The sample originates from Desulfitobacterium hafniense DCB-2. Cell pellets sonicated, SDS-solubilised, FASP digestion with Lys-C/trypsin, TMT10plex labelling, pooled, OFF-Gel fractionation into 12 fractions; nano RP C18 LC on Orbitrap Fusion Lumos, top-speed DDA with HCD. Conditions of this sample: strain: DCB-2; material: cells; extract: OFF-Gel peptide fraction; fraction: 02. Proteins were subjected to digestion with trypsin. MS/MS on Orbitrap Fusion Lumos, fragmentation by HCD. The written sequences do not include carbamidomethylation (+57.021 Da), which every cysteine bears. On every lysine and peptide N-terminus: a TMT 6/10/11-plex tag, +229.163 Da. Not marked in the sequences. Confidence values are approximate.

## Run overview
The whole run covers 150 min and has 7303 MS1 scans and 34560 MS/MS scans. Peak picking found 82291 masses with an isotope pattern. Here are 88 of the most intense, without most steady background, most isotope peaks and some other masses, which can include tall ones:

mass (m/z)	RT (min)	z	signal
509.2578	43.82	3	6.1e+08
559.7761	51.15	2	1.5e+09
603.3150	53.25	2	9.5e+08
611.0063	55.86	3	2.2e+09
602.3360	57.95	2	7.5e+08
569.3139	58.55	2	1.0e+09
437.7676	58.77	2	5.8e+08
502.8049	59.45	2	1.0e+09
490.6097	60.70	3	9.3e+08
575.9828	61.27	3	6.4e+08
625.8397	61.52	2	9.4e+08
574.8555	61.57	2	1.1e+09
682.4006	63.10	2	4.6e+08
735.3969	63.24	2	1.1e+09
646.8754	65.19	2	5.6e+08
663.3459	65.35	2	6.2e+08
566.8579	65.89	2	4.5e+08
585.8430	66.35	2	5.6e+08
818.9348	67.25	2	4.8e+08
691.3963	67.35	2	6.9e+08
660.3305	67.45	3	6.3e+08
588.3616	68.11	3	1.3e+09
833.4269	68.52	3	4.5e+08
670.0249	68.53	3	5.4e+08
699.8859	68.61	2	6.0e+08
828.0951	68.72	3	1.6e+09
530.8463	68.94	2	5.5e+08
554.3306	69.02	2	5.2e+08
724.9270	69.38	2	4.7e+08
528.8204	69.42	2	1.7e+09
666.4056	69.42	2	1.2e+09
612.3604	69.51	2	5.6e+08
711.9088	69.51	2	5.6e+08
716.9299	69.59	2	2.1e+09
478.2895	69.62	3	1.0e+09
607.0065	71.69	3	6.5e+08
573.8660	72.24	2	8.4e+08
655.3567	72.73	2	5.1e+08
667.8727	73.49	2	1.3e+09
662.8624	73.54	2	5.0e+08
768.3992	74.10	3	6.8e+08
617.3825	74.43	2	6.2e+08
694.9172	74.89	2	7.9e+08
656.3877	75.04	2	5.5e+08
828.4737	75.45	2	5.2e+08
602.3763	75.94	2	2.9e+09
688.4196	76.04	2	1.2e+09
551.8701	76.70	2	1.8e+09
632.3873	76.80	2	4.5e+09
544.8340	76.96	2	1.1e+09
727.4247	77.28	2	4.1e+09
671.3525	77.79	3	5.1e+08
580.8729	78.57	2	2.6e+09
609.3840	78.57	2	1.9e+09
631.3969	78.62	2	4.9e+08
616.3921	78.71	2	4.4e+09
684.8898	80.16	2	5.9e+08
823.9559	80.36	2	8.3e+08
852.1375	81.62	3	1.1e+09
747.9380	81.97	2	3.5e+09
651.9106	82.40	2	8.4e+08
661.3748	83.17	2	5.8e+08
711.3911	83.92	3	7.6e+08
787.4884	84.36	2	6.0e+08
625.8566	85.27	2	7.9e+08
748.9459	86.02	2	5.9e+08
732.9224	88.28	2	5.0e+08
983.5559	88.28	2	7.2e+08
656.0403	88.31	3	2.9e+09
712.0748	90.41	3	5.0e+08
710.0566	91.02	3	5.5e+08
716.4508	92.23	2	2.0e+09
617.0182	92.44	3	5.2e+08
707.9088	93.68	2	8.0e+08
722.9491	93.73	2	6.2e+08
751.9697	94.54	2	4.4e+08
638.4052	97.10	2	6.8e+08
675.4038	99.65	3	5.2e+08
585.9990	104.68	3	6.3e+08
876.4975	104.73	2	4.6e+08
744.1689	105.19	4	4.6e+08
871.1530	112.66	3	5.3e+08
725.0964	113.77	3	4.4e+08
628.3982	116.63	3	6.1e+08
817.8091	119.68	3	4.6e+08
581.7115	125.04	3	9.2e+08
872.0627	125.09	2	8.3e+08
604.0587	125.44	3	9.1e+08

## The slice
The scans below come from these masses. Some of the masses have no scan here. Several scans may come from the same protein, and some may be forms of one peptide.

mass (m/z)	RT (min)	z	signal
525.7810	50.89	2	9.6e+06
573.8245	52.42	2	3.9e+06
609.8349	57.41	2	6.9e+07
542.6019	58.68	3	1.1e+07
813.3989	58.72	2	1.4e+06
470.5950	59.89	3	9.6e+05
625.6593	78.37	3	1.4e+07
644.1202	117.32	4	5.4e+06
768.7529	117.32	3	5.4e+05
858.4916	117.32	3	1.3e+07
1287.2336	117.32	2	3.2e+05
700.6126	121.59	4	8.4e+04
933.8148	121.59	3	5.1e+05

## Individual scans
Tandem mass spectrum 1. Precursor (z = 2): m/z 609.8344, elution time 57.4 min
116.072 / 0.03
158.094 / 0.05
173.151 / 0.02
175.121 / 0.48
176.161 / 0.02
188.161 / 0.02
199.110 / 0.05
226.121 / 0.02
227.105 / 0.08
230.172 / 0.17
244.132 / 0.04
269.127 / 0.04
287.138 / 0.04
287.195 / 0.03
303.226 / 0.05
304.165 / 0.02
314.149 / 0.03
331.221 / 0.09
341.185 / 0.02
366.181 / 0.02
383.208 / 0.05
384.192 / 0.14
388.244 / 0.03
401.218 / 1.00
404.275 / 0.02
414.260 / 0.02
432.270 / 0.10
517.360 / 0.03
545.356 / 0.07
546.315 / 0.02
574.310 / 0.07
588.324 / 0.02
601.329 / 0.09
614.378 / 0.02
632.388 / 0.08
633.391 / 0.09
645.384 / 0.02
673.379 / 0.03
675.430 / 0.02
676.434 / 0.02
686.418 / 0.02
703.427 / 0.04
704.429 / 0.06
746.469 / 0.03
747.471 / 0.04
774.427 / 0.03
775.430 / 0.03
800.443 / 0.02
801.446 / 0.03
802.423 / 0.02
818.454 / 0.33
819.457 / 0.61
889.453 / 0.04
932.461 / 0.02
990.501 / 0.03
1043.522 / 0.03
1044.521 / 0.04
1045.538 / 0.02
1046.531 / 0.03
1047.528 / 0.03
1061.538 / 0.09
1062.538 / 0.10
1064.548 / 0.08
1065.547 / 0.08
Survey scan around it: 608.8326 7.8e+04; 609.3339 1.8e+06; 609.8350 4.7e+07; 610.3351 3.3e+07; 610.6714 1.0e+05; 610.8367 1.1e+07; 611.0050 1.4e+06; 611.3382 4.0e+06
Ions assigned: [(175.121, "y1"), (304.165, "y2"), (401.218, "y3"), (331.221, "b1"), (432.270, "b2"), (545.356, "b3"), (632.388, "b4"), (703.427, "b5"), (818.454, "b6"), (158.094, "y1-NH3"), (287.138, "y2-NH3"), (383.208, "y3-H2O"), (384.192, "y3-NH3"), (414.260, "b2-H2O"), (614.378, "b4-H2O"), (800.443, "b6-H2O"), (303.226, "a1"), (404.275, "a2"), (517.360, "a3"), (675.430, "a5"), (601.329, "prec-NH3 2+"), (199.110, "int. PE-CO"), (227.105, "int. PE"), (230.172, "whole tag")]
Peptide call: TTLSADPER (very strong)
Protein: Phosphoenolpyruvate carboxykinase (ATP) (pckA, B8FZX0)

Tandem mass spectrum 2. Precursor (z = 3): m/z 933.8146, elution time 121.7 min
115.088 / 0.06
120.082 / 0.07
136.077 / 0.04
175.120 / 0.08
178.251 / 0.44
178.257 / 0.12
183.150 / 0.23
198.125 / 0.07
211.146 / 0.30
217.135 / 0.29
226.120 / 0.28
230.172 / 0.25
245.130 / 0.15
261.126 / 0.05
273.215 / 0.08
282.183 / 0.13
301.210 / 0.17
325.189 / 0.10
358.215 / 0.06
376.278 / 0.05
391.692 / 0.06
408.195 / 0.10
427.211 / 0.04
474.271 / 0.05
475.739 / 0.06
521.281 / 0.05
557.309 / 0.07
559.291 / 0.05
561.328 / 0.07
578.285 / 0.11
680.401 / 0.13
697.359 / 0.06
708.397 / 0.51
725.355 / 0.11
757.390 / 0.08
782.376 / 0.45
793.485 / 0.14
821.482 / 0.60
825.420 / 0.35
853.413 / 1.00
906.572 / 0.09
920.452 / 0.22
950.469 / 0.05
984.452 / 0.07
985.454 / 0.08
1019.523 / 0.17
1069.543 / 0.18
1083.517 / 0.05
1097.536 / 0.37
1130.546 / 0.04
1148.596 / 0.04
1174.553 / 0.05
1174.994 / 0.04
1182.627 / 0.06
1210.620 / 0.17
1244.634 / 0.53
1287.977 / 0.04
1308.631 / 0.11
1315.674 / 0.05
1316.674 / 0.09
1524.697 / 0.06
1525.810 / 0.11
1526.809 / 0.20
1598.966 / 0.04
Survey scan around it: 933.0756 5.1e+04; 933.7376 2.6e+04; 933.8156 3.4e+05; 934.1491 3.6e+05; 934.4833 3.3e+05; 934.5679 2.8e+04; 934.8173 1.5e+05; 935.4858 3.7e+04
Ions assigned: [(175.120, "y1"), (474.271, "y4"), (984.452, "y8"), (1083.517, "y9"), (1308.631, "y11"), (578.285, "b3"), (725.355, "b4"), (782.376, "b5"), (853.413, "b6"), (950.469, "b7"), (1097.536, "b8"), (1210.620, "b9"), (557.309, "y5-CH4SO"), (757.390, "y7-CH4SO"), (920.452, "y8-CH4SO"), (1019.523, "y9-CH4SO"), (1244.634, "y11-CH4SO"), (1315.674, "y12-CH4SO"), (1525.810, "y14-CH4SO"), (697.359, "a4"), (825.420, "a6"), (1069.543, "a8"), (1182.627, "a9"), (226.120, "int. GAP"), (282.183, "int. PLA"), (325.189, "int. PQV"), (358.215, "int. PFL"), (559.291, "int. PQVYA"), (120.082, "immonium F"), (136.077, "immonium Y"), (230.172, "whole tag"), (985.454, "y8 iso1"), (1316.674, "y12-CH4SO iso1"), (1526.809, "y14-CH4SO iso1")]
Peptide call: STCFGAPFLPLAPQVYAEM[+15.9949]LGER (very strong)
Protein: Phosphoenolpyruvate carboxykinase (ATP) (pckA, B8FZX0)

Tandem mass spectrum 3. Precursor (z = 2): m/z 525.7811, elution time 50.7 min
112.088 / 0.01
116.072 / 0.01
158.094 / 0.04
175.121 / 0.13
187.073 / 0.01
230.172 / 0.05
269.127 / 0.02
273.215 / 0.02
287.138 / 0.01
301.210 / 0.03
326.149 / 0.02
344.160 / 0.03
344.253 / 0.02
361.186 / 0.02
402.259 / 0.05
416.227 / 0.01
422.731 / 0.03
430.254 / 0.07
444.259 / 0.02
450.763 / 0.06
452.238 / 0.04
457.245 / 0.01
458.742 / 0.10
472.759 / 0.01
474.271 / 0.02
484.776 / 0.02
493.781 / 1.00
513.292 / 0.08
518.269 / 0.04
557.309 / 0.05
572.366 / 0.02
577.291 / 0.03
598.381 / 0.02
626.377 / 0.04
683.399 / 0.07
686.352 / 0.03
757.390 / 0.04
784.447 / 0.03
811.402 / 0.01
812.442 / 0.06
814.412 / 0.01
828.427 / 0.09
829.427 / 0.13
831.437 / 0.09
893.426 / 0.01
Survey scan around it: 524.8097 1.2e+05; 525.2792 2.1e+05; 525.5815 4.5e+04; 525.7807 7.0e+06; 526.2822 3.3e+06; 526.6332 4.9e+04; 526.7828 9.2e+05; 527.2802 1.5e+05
Ions assigned: [(175.121, "y1"), (361.186, "y3"), (474.271, "y4"), (301.210, "b1"), (430.254, "b2"), (577.291, "b3"), (158.094, "y1-NH3"), (287.138, "y2-NH3"), (344.160, "y3-NH3"), (457.245, "y4-NH3"), (557.309, "y5-CH4SO"), (686.352, "y6-CH4SO"), (513.292, "b3-CH4SO"), (626.377, "b4-CH4SO"), (683.399, "b5-CH4SO"), (812.442, "b6-CH4SO"), (273.215, "a1"), (402.259, "a2"), (493.781, "prec-CH4SO 2+"), (112.088, "immonium R-NH3"), (230.172, "whole tag")]
Peptide call: AEM[+15.9949]LGER (very strong)
Protein: Phosphoenolpyruvate carboxykinase (ATP) (pckA, B8FZX0)

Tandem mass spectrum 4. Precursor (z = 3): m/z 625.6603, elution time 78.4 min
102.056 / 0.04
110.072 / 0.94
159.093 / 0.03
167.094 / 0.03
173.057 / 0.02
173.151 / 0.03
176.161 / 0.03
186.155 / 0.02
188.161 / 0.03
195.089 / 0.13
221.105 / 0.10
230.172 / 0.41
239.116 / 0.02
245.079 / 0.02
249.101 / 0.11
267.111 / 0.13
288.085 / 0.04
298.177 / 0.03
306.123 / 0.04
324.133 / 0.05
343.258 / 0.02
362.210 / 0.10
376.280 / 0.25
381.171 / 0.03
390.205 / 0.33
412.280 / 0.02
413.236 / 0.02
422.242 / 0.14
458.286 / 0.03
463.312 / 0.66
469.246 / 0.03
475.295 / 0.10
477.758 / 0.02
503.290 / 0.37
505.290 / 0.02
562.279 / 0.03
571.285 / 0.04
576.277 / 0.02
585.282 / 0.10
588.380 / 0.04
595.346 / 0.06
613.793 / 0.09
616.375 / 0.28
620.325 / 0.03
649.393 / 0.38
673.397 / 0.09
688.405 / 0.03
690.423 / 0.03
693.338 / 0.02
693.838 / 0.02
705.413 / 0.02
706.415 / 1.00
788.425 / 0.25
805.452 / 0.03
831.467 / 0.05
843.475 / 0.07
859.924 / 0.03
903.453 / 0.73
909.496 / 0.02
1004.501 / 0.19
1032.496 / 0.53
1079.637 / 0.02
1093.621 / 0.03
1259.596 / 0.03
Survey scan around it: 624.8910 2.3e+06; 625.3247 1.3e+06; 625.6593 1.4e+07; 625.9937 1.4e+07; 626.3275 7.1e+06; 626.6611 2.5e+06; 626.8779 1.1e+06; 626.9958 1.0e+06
Ions assigned: [(376.280, "y1"), (463.312, "y2"), (649.393, "y3"), (706.415, "y4"), (843.475, "y5"), (422.242, "y5 2+"), (1259.596, "y9"), (390.205, "b1"), (503.290, "b2"), (616.375, "b3"), (673.397, "b4"), (788.425, "b5"), (903.453, "b6"), (1032.496, "b7"), (585.282, "b8 2+"), (613.793, "b9 2+"), (688.405, "y4-H2O"), (413.236, "y5-H2O 2+"), (477.758, "y6-H2O 2+"), (576.277, "b8-H2O 2+"), (362.210, "a1"), (475.295, "a2"), (588.380, "a3"), (1004.501, "a7"), (167.094, "int. HG-CO"), (173.057, "int. GD"), (195.089, "int. HG"), (239.116, "int. EH-CO"), (245.079, "int. DE"), (249.101, "int. EH-H2O"), (267.111, "int. EH"), (288.085, "int. GDD"), (306.123, "int. EHG-H2O"), (324.133, "int. EHG"), (381.171, "int. HGW"), (102.056, "immonium E"), (110.072, "immonium H"), (159.093, "immonium W"), (230.172, "whole tag")]
Peptide call: CLIGDDEHGWSK (very strong)
Protein: Phosphoenolpyruvate carboxykinase (ATP) (pckA, B8FZX0)

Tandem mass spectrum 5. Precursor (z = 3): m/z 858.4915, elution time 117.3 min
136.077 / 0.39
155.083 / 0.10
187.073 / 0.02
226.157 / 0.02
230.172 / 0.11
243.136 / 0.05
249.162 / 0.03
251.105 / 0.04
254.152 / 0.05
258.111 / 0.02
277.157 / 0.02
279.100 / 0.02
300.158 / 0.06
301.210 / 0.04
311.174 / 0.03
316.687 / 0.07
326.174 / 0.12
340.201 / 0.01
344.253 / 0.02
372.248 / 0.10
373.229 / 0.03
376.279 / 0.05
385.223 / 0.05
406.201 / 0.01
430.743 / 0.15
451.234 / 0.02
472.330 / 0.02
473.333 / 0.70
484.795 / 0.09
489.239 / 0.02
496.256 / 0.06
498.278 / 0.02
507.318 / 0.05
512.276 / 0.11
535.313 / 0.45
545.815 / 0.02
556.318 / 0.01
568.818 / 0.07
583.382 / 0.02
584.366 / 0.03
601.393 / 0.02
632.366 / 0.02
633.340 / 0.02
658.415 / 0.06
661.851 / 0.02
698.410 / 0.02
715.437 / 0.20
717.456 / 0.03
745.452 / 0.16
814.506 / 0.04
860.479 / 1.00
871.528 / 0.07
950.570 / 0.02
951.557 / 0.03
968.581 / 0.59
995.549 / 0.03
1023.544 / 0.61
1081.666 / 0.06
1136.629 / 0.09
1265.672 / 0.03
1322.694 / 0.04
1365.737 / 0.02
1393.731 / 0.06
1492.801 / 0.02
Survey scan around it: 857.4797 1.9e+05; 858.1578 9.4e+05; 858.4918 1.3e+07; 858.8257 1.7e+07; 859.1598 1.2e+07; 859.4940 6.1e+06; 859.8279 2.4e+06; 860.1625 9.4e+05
Ions assigned: [(376.279, "y1"), (473.333, "y2"), (601.393, "y3"), (658.415, "y4"), (715.437, "y5"), (814.506, "y6"), (871.528, "y7"), (968.581, "y8"), (484.795, "y8 2+"), (1081.666, "y9"), (301.210, "b1"), (372.248, "b2"), (535.313, "b3"), (632.366, "b4"), (745.452, "b5"), (860.479, "b6"), (1023.544, "b7"), (1136.629, "b8"), (1265.672, "b9"), (1322.694, "b10"), (1393.731, "b11"), (1492.801, "b12"), (583.382, "y3-H2O"), (584.366, "y3-NH3"), (698.410, "y5-NH3"), (951.557, "y8-NH3"), (344.253, "a2"), (507.318, "a3"), (717.456, "a5"), (995.549, "a7"), (1365.737, "a11"), (155.083, "int. PG"), (187.073, "int. EG"), (243.136, "int. IE"), (249.162, "int. YI-CO"), (251.105, "int. DY-CO"), (254.152, "int. PGV"), (258.111, "int. EGA"), (277.157, "int. YI"), (279.100, "int. DY"), (300.158, "int. IEG"), (311.174, "int. PGVG"), (326.174, "int. PID"), (406.201, "int. YIE"), (489.239, "int. YPID"), (496.256, "int. PGVGGQ"), (136.077, "immonium Y"), (230.172, "whole tag")]
Peptide call: AAYPIDYIEGAVIPGVGGQPK (very strong)
Protein: Phosphoenolpyruvate carboxykinase (ATP) (pckA, B8FZX0)

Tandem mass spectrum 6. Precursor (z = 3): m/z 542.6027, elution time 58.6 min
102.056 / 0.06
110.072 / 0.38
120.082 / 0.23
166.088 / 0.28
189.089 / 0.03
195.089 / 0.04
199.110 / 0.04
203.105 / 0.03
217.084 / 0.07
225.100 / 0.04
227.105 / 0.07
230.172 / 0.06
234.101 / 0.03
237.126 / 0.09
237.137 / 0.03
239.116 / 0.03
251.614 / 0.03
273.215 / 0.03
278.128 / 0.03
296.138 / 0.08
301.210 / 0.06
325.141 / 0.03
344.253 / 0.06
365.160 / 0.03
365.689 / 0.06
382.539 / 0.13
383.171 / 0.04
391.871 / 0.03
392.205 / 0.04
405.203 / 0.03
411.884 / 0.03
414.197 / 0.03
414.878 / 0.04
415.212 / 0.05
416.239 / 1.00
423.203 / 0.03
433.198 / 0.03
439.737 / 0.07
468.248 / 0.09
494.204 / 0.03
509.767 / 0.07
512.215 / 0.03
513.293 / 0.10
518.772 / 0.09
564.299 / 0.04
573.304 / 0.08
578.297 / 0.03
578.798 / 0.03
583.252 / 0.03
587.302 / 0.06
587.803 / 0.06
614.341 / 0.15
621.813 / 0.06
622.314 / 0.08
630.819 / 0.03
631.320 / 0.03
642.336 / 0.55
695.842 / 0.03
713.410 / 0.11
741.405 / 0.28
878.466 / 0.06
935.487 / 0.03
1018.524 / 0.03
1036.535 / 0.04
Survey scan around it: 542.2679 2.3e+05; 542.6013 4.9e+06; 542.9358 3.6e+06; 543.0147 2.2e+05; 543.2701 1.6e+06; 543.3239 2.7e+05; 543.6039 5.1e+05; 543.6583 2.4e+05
Ions assigned: [(166.088, "y1"), (237.126, "y2"), (301.210, "b1"), (416.239, "b2"), (513.293, "b3"), (642.336, "b4"), (741.405, "b5"), (878.466, "b6"), (439.737, "b6 2+"), (935.487, "b7"), (468.248, "b7 2+"), (1036.535, "b8"), (518.772, "b8 2+"), (587.302, "b9 2+"), (630.819, "b10 2+"), (1018.524, "b8-H2O"), (509.767, "b8-H2O 2+"), (578.297, "b9-H2O 2+"), (621.813, "b10-H2O 2+"), (273.215, "a1"), (614.341, "a4"), (713.410, "a5"), (189.089, "int. SE-CO"), (195.089, "int. HG"), (199.110, "int. PE-CO"), (217.084, "int. SE"), (225.100, "int. HS"), (227.105, "int. PE"), (237.137, "int. VH"), (239.116, "int. TH"), (278.128, "int. HGT-H2O"), (296.138, "int. HGT"), (383.171, "int. GTHS"), (423.203, "int. EVHG"), (433.198, "int. HGTH"), (102.056, "immonium E"), (110.072, "immonium H"), (120.082, "immonium F"), (230.172, "whole tag"), (578.798, "b9-H2O 2+ iso1"), (587.803, "b9 2+ iso1"), (622.314, "b10-H2O 2+ iso1"), (631.320, "b10 2+ iso1")]
Peptide call: ADPEVHGTHSEAF (very strong)
Protein: Phosphoenolpyruvate carboxykinase (ATP) (pckA, B8FZX0)

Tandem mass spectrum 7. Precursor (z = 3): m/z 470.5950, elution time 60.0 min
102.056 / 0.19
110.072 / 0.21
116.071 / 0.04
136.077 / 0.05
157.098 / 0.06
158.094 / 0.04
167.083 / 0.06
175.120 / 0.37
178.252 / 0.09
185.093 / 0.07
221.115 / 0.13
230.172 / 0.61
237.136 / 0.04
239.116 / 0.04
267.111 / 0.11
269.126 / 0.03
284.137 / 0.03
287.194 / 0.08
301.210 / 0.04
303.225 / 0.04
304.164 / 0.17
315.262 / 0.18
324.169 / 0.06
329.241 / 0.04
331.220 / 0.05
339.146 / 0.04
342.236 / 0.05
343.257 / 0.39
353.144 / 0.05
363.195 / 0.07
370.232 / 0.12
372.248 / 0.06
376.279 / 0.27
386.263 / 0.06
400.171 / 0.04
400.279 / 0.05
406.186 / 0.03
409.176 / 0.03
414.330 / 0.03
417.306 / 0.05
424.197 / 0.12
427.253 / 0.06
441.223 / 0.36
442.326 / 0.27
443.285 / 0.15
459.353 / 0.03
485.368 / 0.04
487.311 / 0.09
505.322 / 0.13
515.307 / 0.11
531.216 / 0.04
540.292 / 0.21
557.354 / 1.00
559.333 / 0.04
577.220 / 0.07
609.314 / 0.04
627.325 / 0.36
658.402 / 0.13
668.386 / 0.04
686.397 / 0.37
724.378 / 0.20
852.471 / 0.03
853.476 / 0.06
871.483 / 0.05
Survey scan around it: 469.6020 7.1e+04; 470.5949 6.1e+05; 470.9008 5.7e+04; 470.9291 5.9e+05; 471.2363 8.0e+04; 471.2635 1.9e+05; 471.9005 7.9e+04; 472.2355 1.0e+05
Ions assigned: [(175.120, "y1"), (304.164, "y2"), (441.223, "y3"), (221.115, "y3 2+"), (540.292, "y4"), (627.325, "y5"), (724.378, "y6"), (343.257, "b1"), (442.326, "b2"), (557.354, "b3"), (686.397, "b4"), (158.094, "y1-NH3"), (424.197, "y3-NH3"), (609.314, "y5-H2O"), (668.386, "b4-H2O"), (852.471, "b6-H2O"), (315.262, "a1"), (414.330, "a2"), (658.402, "a4"), (157.098, "int. PS-CO"), (167.083, "int. PS-H2O"), (185.093, "int. PS"), (237.136, "int. VH"), (239.116, "int. HE-CO"), (267.111, "int. HE"), (324.169, "int. SVH"), (102.056, "immonium E"), (110.072, "immonium H"), (230.172, "whole tag")]
Peptide call: IVDEPSVHER (very strong)
Protein: Phosphoenolpyruvate carboxykinase (ATP) (pckA, B8FZX0)

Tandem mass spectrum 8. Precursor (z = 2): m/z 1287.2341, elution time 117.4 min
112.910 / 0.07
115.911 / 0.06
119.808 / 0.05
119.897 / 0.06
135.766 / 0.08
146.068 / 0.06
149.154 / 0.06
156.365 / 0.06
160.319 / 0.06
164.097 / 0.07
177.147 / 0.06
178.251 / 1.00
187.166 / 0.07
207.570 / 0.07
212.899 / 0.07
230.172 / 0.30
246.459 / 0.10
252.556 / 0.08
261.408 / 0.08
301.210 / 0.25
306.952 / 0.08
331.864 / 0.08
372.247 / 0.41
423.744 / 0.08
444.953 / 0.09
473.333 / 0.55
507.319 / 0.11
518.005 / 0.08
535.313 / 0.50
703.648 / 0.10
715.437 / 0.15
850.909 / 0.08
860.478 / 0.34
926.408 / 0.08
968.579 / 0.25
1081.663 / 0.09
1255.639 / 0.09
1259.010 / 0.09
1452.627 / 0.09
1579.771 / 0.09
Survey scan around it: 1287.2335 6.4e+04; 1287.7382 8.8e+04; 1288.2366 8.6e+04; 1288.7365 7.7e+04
The same neutral mass as scan 5, in a different charge state and at about the same time. Shared peaks include that scan's b1, b2, b3, b6, y2, y5, y8 and y9.
Ions assigned: [(473.333, "y2"), (715.437, "y5"), (968.579, "y8"), (1081.663, "y9"), (301.210, "b1"), (372.247, "b2"), (535.313, "b3"), (860.478, "b6"), (507.319, "a3"), (230.172, "whole tag")]
Peptide call: AAYPIDYIEGAVIPGVGGQPK (strong)
Protein: Phosphoenolpyruvate carboxykinase (ATP) (pckA, B8FZX0)

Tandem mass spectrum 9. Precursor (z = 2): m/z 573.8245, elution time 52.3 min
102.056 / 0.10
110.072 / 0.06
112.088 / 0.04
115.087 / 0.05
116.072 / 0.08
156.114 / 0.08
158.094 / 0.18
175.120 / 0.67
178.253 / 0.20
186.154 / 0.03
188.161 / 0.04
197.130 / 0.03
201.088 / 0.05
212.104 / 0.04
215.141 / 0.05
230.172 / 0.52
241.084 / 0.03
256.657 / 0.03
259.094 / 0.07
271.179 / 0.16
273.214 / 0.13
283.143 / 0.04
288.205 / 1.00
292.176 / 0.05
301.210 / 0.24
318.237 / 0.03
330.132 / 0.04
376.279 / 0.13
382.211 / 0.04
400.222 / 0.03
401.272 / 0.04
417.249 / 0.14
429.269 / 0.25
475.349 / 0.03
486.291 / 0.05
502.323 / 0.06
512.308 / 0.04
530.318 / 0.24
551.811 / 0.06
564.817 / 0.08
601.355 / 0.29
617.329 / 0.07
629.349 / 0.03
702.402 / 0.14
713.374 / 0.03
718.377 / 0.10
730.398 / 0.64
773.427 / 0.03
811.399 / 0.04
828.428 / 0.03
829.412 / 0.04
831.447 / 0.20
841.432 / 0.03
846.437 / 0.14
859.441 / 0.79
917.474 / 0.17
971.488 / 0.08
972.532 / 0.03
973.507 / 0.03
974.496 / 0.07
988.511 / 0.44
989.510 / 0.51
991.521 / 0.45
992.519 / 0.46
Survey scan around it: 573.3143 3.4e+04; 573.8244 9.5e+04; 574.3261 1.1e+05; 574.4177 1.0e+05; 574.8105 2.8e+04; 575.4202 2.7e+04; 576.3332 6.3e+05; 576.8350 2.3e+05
Ions assigned: [(175.120, "y1"), (288.205, "y2"), (417.249, "y3"), (617.329, "y5"), (718.377, "y6"), (846.437, "y7"), (301.210, "b1"), (429.269, "b2"), (530.318, "b3"), (601.355, "b4"), (730.398, "b5"), (859.441, "b6"), (972.532, "b7"), (158.094, "y1-NH3"), (271.179, "y2-NH3"), (400.222, "y3-NH3"), (828.428, "y7-H2O"), (829.412, "y7-NH3"), (512.308, "b3-H2O"), (713.374, "b5-NH3"), (841.432, "b6-H2O"), (273.214, "a1"), (401.272, "a2"), (502.323, "a3"), (702.402, "a5"), (831.447, "a6"), (564.817, "prec-H2O 2+"), (201.088, "int. AE"), (241.084, "int. EE-H2O"), (259.094, "int. EE"), (330.132, "int. AEE"), (102.056, "immonium E"), (112.088, "immonium R-NH3"), (230.172, "whole tag")]
Peptide call: AQTAEEIR (very strong)
Protein: Phosphoenolpyruvate carboxykinase (ATP) (pckA, B8FZX0)

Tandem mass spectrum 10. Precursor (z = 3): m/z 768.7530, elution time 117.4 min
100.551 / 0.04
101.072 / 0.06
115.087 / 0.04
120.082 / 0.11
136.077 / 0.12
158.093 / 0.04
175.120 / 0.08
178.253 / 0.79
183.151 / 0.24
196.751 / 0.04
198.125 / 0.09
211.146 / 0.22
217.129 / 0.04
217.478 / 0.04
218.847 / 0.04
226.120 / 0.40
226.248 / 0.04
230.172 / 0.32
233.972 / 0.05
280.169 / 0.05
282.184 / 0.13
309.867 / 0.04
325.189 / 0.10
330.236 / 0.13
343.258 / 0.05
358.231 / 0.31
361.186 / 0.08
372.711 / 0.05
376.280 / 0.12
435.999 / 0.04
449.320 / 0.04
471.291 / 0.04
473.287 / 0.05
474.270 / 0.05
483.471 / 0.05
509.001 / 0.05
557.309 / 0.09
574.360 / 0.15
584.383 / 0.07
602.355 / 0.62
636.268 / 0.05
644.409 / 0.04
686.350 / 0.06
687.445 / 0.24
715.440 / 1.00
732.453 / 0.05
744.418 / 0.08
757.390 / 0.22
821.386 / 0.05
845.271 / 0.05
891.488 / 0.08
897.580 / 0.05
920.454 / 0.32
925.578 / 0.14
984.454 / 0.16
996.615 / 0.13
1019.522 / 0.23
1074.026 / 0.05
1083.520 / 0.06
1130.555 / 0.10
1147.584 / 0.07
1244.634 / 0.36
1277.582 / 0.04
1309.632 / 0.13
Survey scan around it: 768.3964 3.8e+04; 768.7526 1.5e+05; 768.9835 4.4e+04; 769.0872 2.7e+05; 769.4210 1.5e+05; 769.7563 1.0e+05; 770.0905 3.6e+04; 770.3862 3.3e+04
Relative to scan 2, the neutral mass is about 495.18 Da lighter. The peaks in common include that scan's y1, y4, y8 and y9. Moved by the same mass: that scan's b6 to 358.231 (b2 here), b8 to 602.355 (b4 here), b9 to 715.440 (b5 here).
Ions assigned: [(175.120, "y1"), (361.186, "y3"), (474.270, "y4"), (821.386, "y7"), (984.454, "y8"), (1083.520, "y9"), (358.231, "b2"), (602.355, "b4"), (715.440, "b5"), (925.578, "b7"), (996.615, "b8"), (158.093, "y1-NH3"), (557.309, "y5-CH4SO"), (686.350, "y6-CH4SO"), (757.390, "y7-CH4SO"), (920.454, "y8-CH4SO"), (1019.522, "y9-CH4SO"), (1147.584, "y10-CH4SO"), (1244.634, "y11-CH4SO"), (330.236, "a2"), (574.360, "a4"), (687.445, "a5"), (897.580, "a7"), (282.184, "int. PLA"), (325.189, "int. PQV"), (101.072, "immonium Q"), (120.082, "immonium F"), (136.077, "immonium Y"), (230.172, "whole tag")]
Peptide call: GAPFLPLAPQVYAEM[+15.9949]LGER (very strong)
Protein: Phosphoenolpyruvate carboxykinase (ATP) (pckA, B8FZX0)

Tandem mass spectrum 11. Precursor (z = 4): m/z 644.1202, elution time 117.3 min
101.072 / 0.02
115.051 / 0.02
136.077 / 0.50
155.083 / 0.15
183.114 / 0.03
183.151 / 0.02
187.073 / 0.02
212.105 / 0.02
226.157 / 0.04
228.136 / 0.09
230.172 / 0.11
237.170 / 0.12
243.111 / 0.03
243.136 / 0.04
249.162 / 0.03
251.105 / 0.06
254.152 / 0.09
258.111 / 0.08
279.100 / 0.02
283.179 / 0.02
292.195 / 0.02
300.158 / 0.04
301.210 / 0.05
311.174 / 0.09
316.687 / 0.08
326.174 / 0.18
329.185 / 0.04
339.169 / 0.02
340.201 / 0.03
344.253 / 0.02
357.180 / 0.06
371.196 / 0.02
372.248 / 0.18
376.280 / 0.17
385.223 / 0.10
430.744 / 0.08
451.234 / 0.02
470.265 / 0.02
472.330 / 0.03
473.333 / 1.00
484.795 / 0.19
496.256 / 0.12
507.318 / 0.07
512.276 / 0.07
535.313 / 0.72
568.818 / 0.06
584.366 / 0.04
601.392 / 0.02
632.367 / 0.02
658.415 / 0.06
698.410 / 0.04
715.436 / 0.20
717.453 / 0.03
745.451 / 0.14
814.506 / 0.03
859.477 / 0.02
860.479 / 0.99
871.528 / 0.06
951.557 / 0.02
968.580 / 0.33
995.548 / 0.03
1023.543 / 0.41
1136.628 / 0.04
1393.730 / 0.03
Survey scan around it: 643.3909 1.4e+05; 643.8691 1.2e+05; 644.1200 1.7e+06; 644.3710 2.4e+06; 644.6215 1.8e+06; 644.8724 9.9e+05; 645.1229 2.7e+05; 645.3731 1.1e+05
The same neutral mass as scan 5, at another charge and at about the same time. The peaks in common include scan 5's y2, y3, y4, y5, y6, y7, y8 and y8 2+.
Ions assigned: [(376.280, "y1"), (473.333, "y2"), (237.170, "y2 2+"), (601.392, "y3"), (658.415, "y4"), (715.436, "y5"), (814.506, "y6"), (871.528, "y7"), (968.580, "y8"), (484.795, "y8 2+"), (301.210, "b1"), (372.248, "b2"), (535.313, "b3"), (632.367, "b4"), (745.451, "b5"), (860.479, "b6"), (1023.543, "b7"), (1136.628, "b8"), (1393.730, "b11"), (584.366, "y3-NH3"), (698.410, "y5-NH3"), (951.557, "y8-NH3"), (344.253, "a2"), (507.318, "a3"), (717.453, "a5"), (995.548, "a7"), (115.051, "int. GG"), (155.083, "int. PG"), (187.073, "int. EG"), (228.136, "int. GAV"), (243.111, "int. GGQ"), (243.136, "int. IE"), (251.105, "int. DY-CO"), (254.152, "int. PGV"), (258.111, "int. EGA"), (279.100, "int. DY"), (300.158, "int. IEG"), (311.174, "int. PGVG"), (326.174, "int. PID"), (357.180, "int. EGAV"), (371.196, "int. IEGA"), (496.256, "int. PGVGGQ"), (101.072, "immonium Q"), (136.077, "immonium Y"), (230.172, "whole tag")]
Peptide call: AAYPIDYIEGAVIPGVGGQPK (very strong)
Protein: Phosphoenolpyruvate carboxykinase (ATP) (pckA, B8FZX0)

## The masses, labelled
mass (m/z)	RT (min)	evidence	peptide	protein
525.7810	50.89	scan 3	AEM[+15.9949]LGER	pckA
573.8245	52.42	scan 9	AQTAEEIR	pckA
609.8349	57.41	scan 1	TTLSADPER	pckA
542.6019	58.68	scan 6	ADPEVHGTHSEAF	pckA
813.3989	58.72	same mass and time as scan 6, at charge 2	ADPEVHGTHSEAF	pckA
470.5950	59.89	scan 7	IVDEPSVHER	pckA
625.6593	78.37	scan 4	CLIGDDEHGWSK	pckA
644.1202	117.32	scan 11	AAYPIDYIEGAVIPGVGGQPK	pckA
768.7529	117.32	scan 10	GAPFLPLAPQVYAEM[+15.9949]LGER	pckA
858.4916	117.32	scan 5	AAYPIDYIEGAVIPGVGGQPK	pckA
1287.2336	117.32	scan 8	AAYPIDYIEGAVIPGVGGQPK	pckA
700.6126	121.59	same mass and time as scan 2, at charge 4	STCFGAPFLPLAPQVYAEM[+15.9949]LGER	pckA
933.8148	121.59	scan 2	STCFGAPFLPLAPQVYAEM[+15.9949]LGER	pckA

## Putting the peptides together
- Scans 1, 2, 3, 4, 5, 6, 7, 8, 9, 10 and 11: 9 peptides of Phosphoenolpyruvate carboxykinase (ATP) (pckA, B8FZX0). These scans cover residues 49-58, 149-161, 226-246, 306-326, 377-399 and 500-507 of its 513 residues.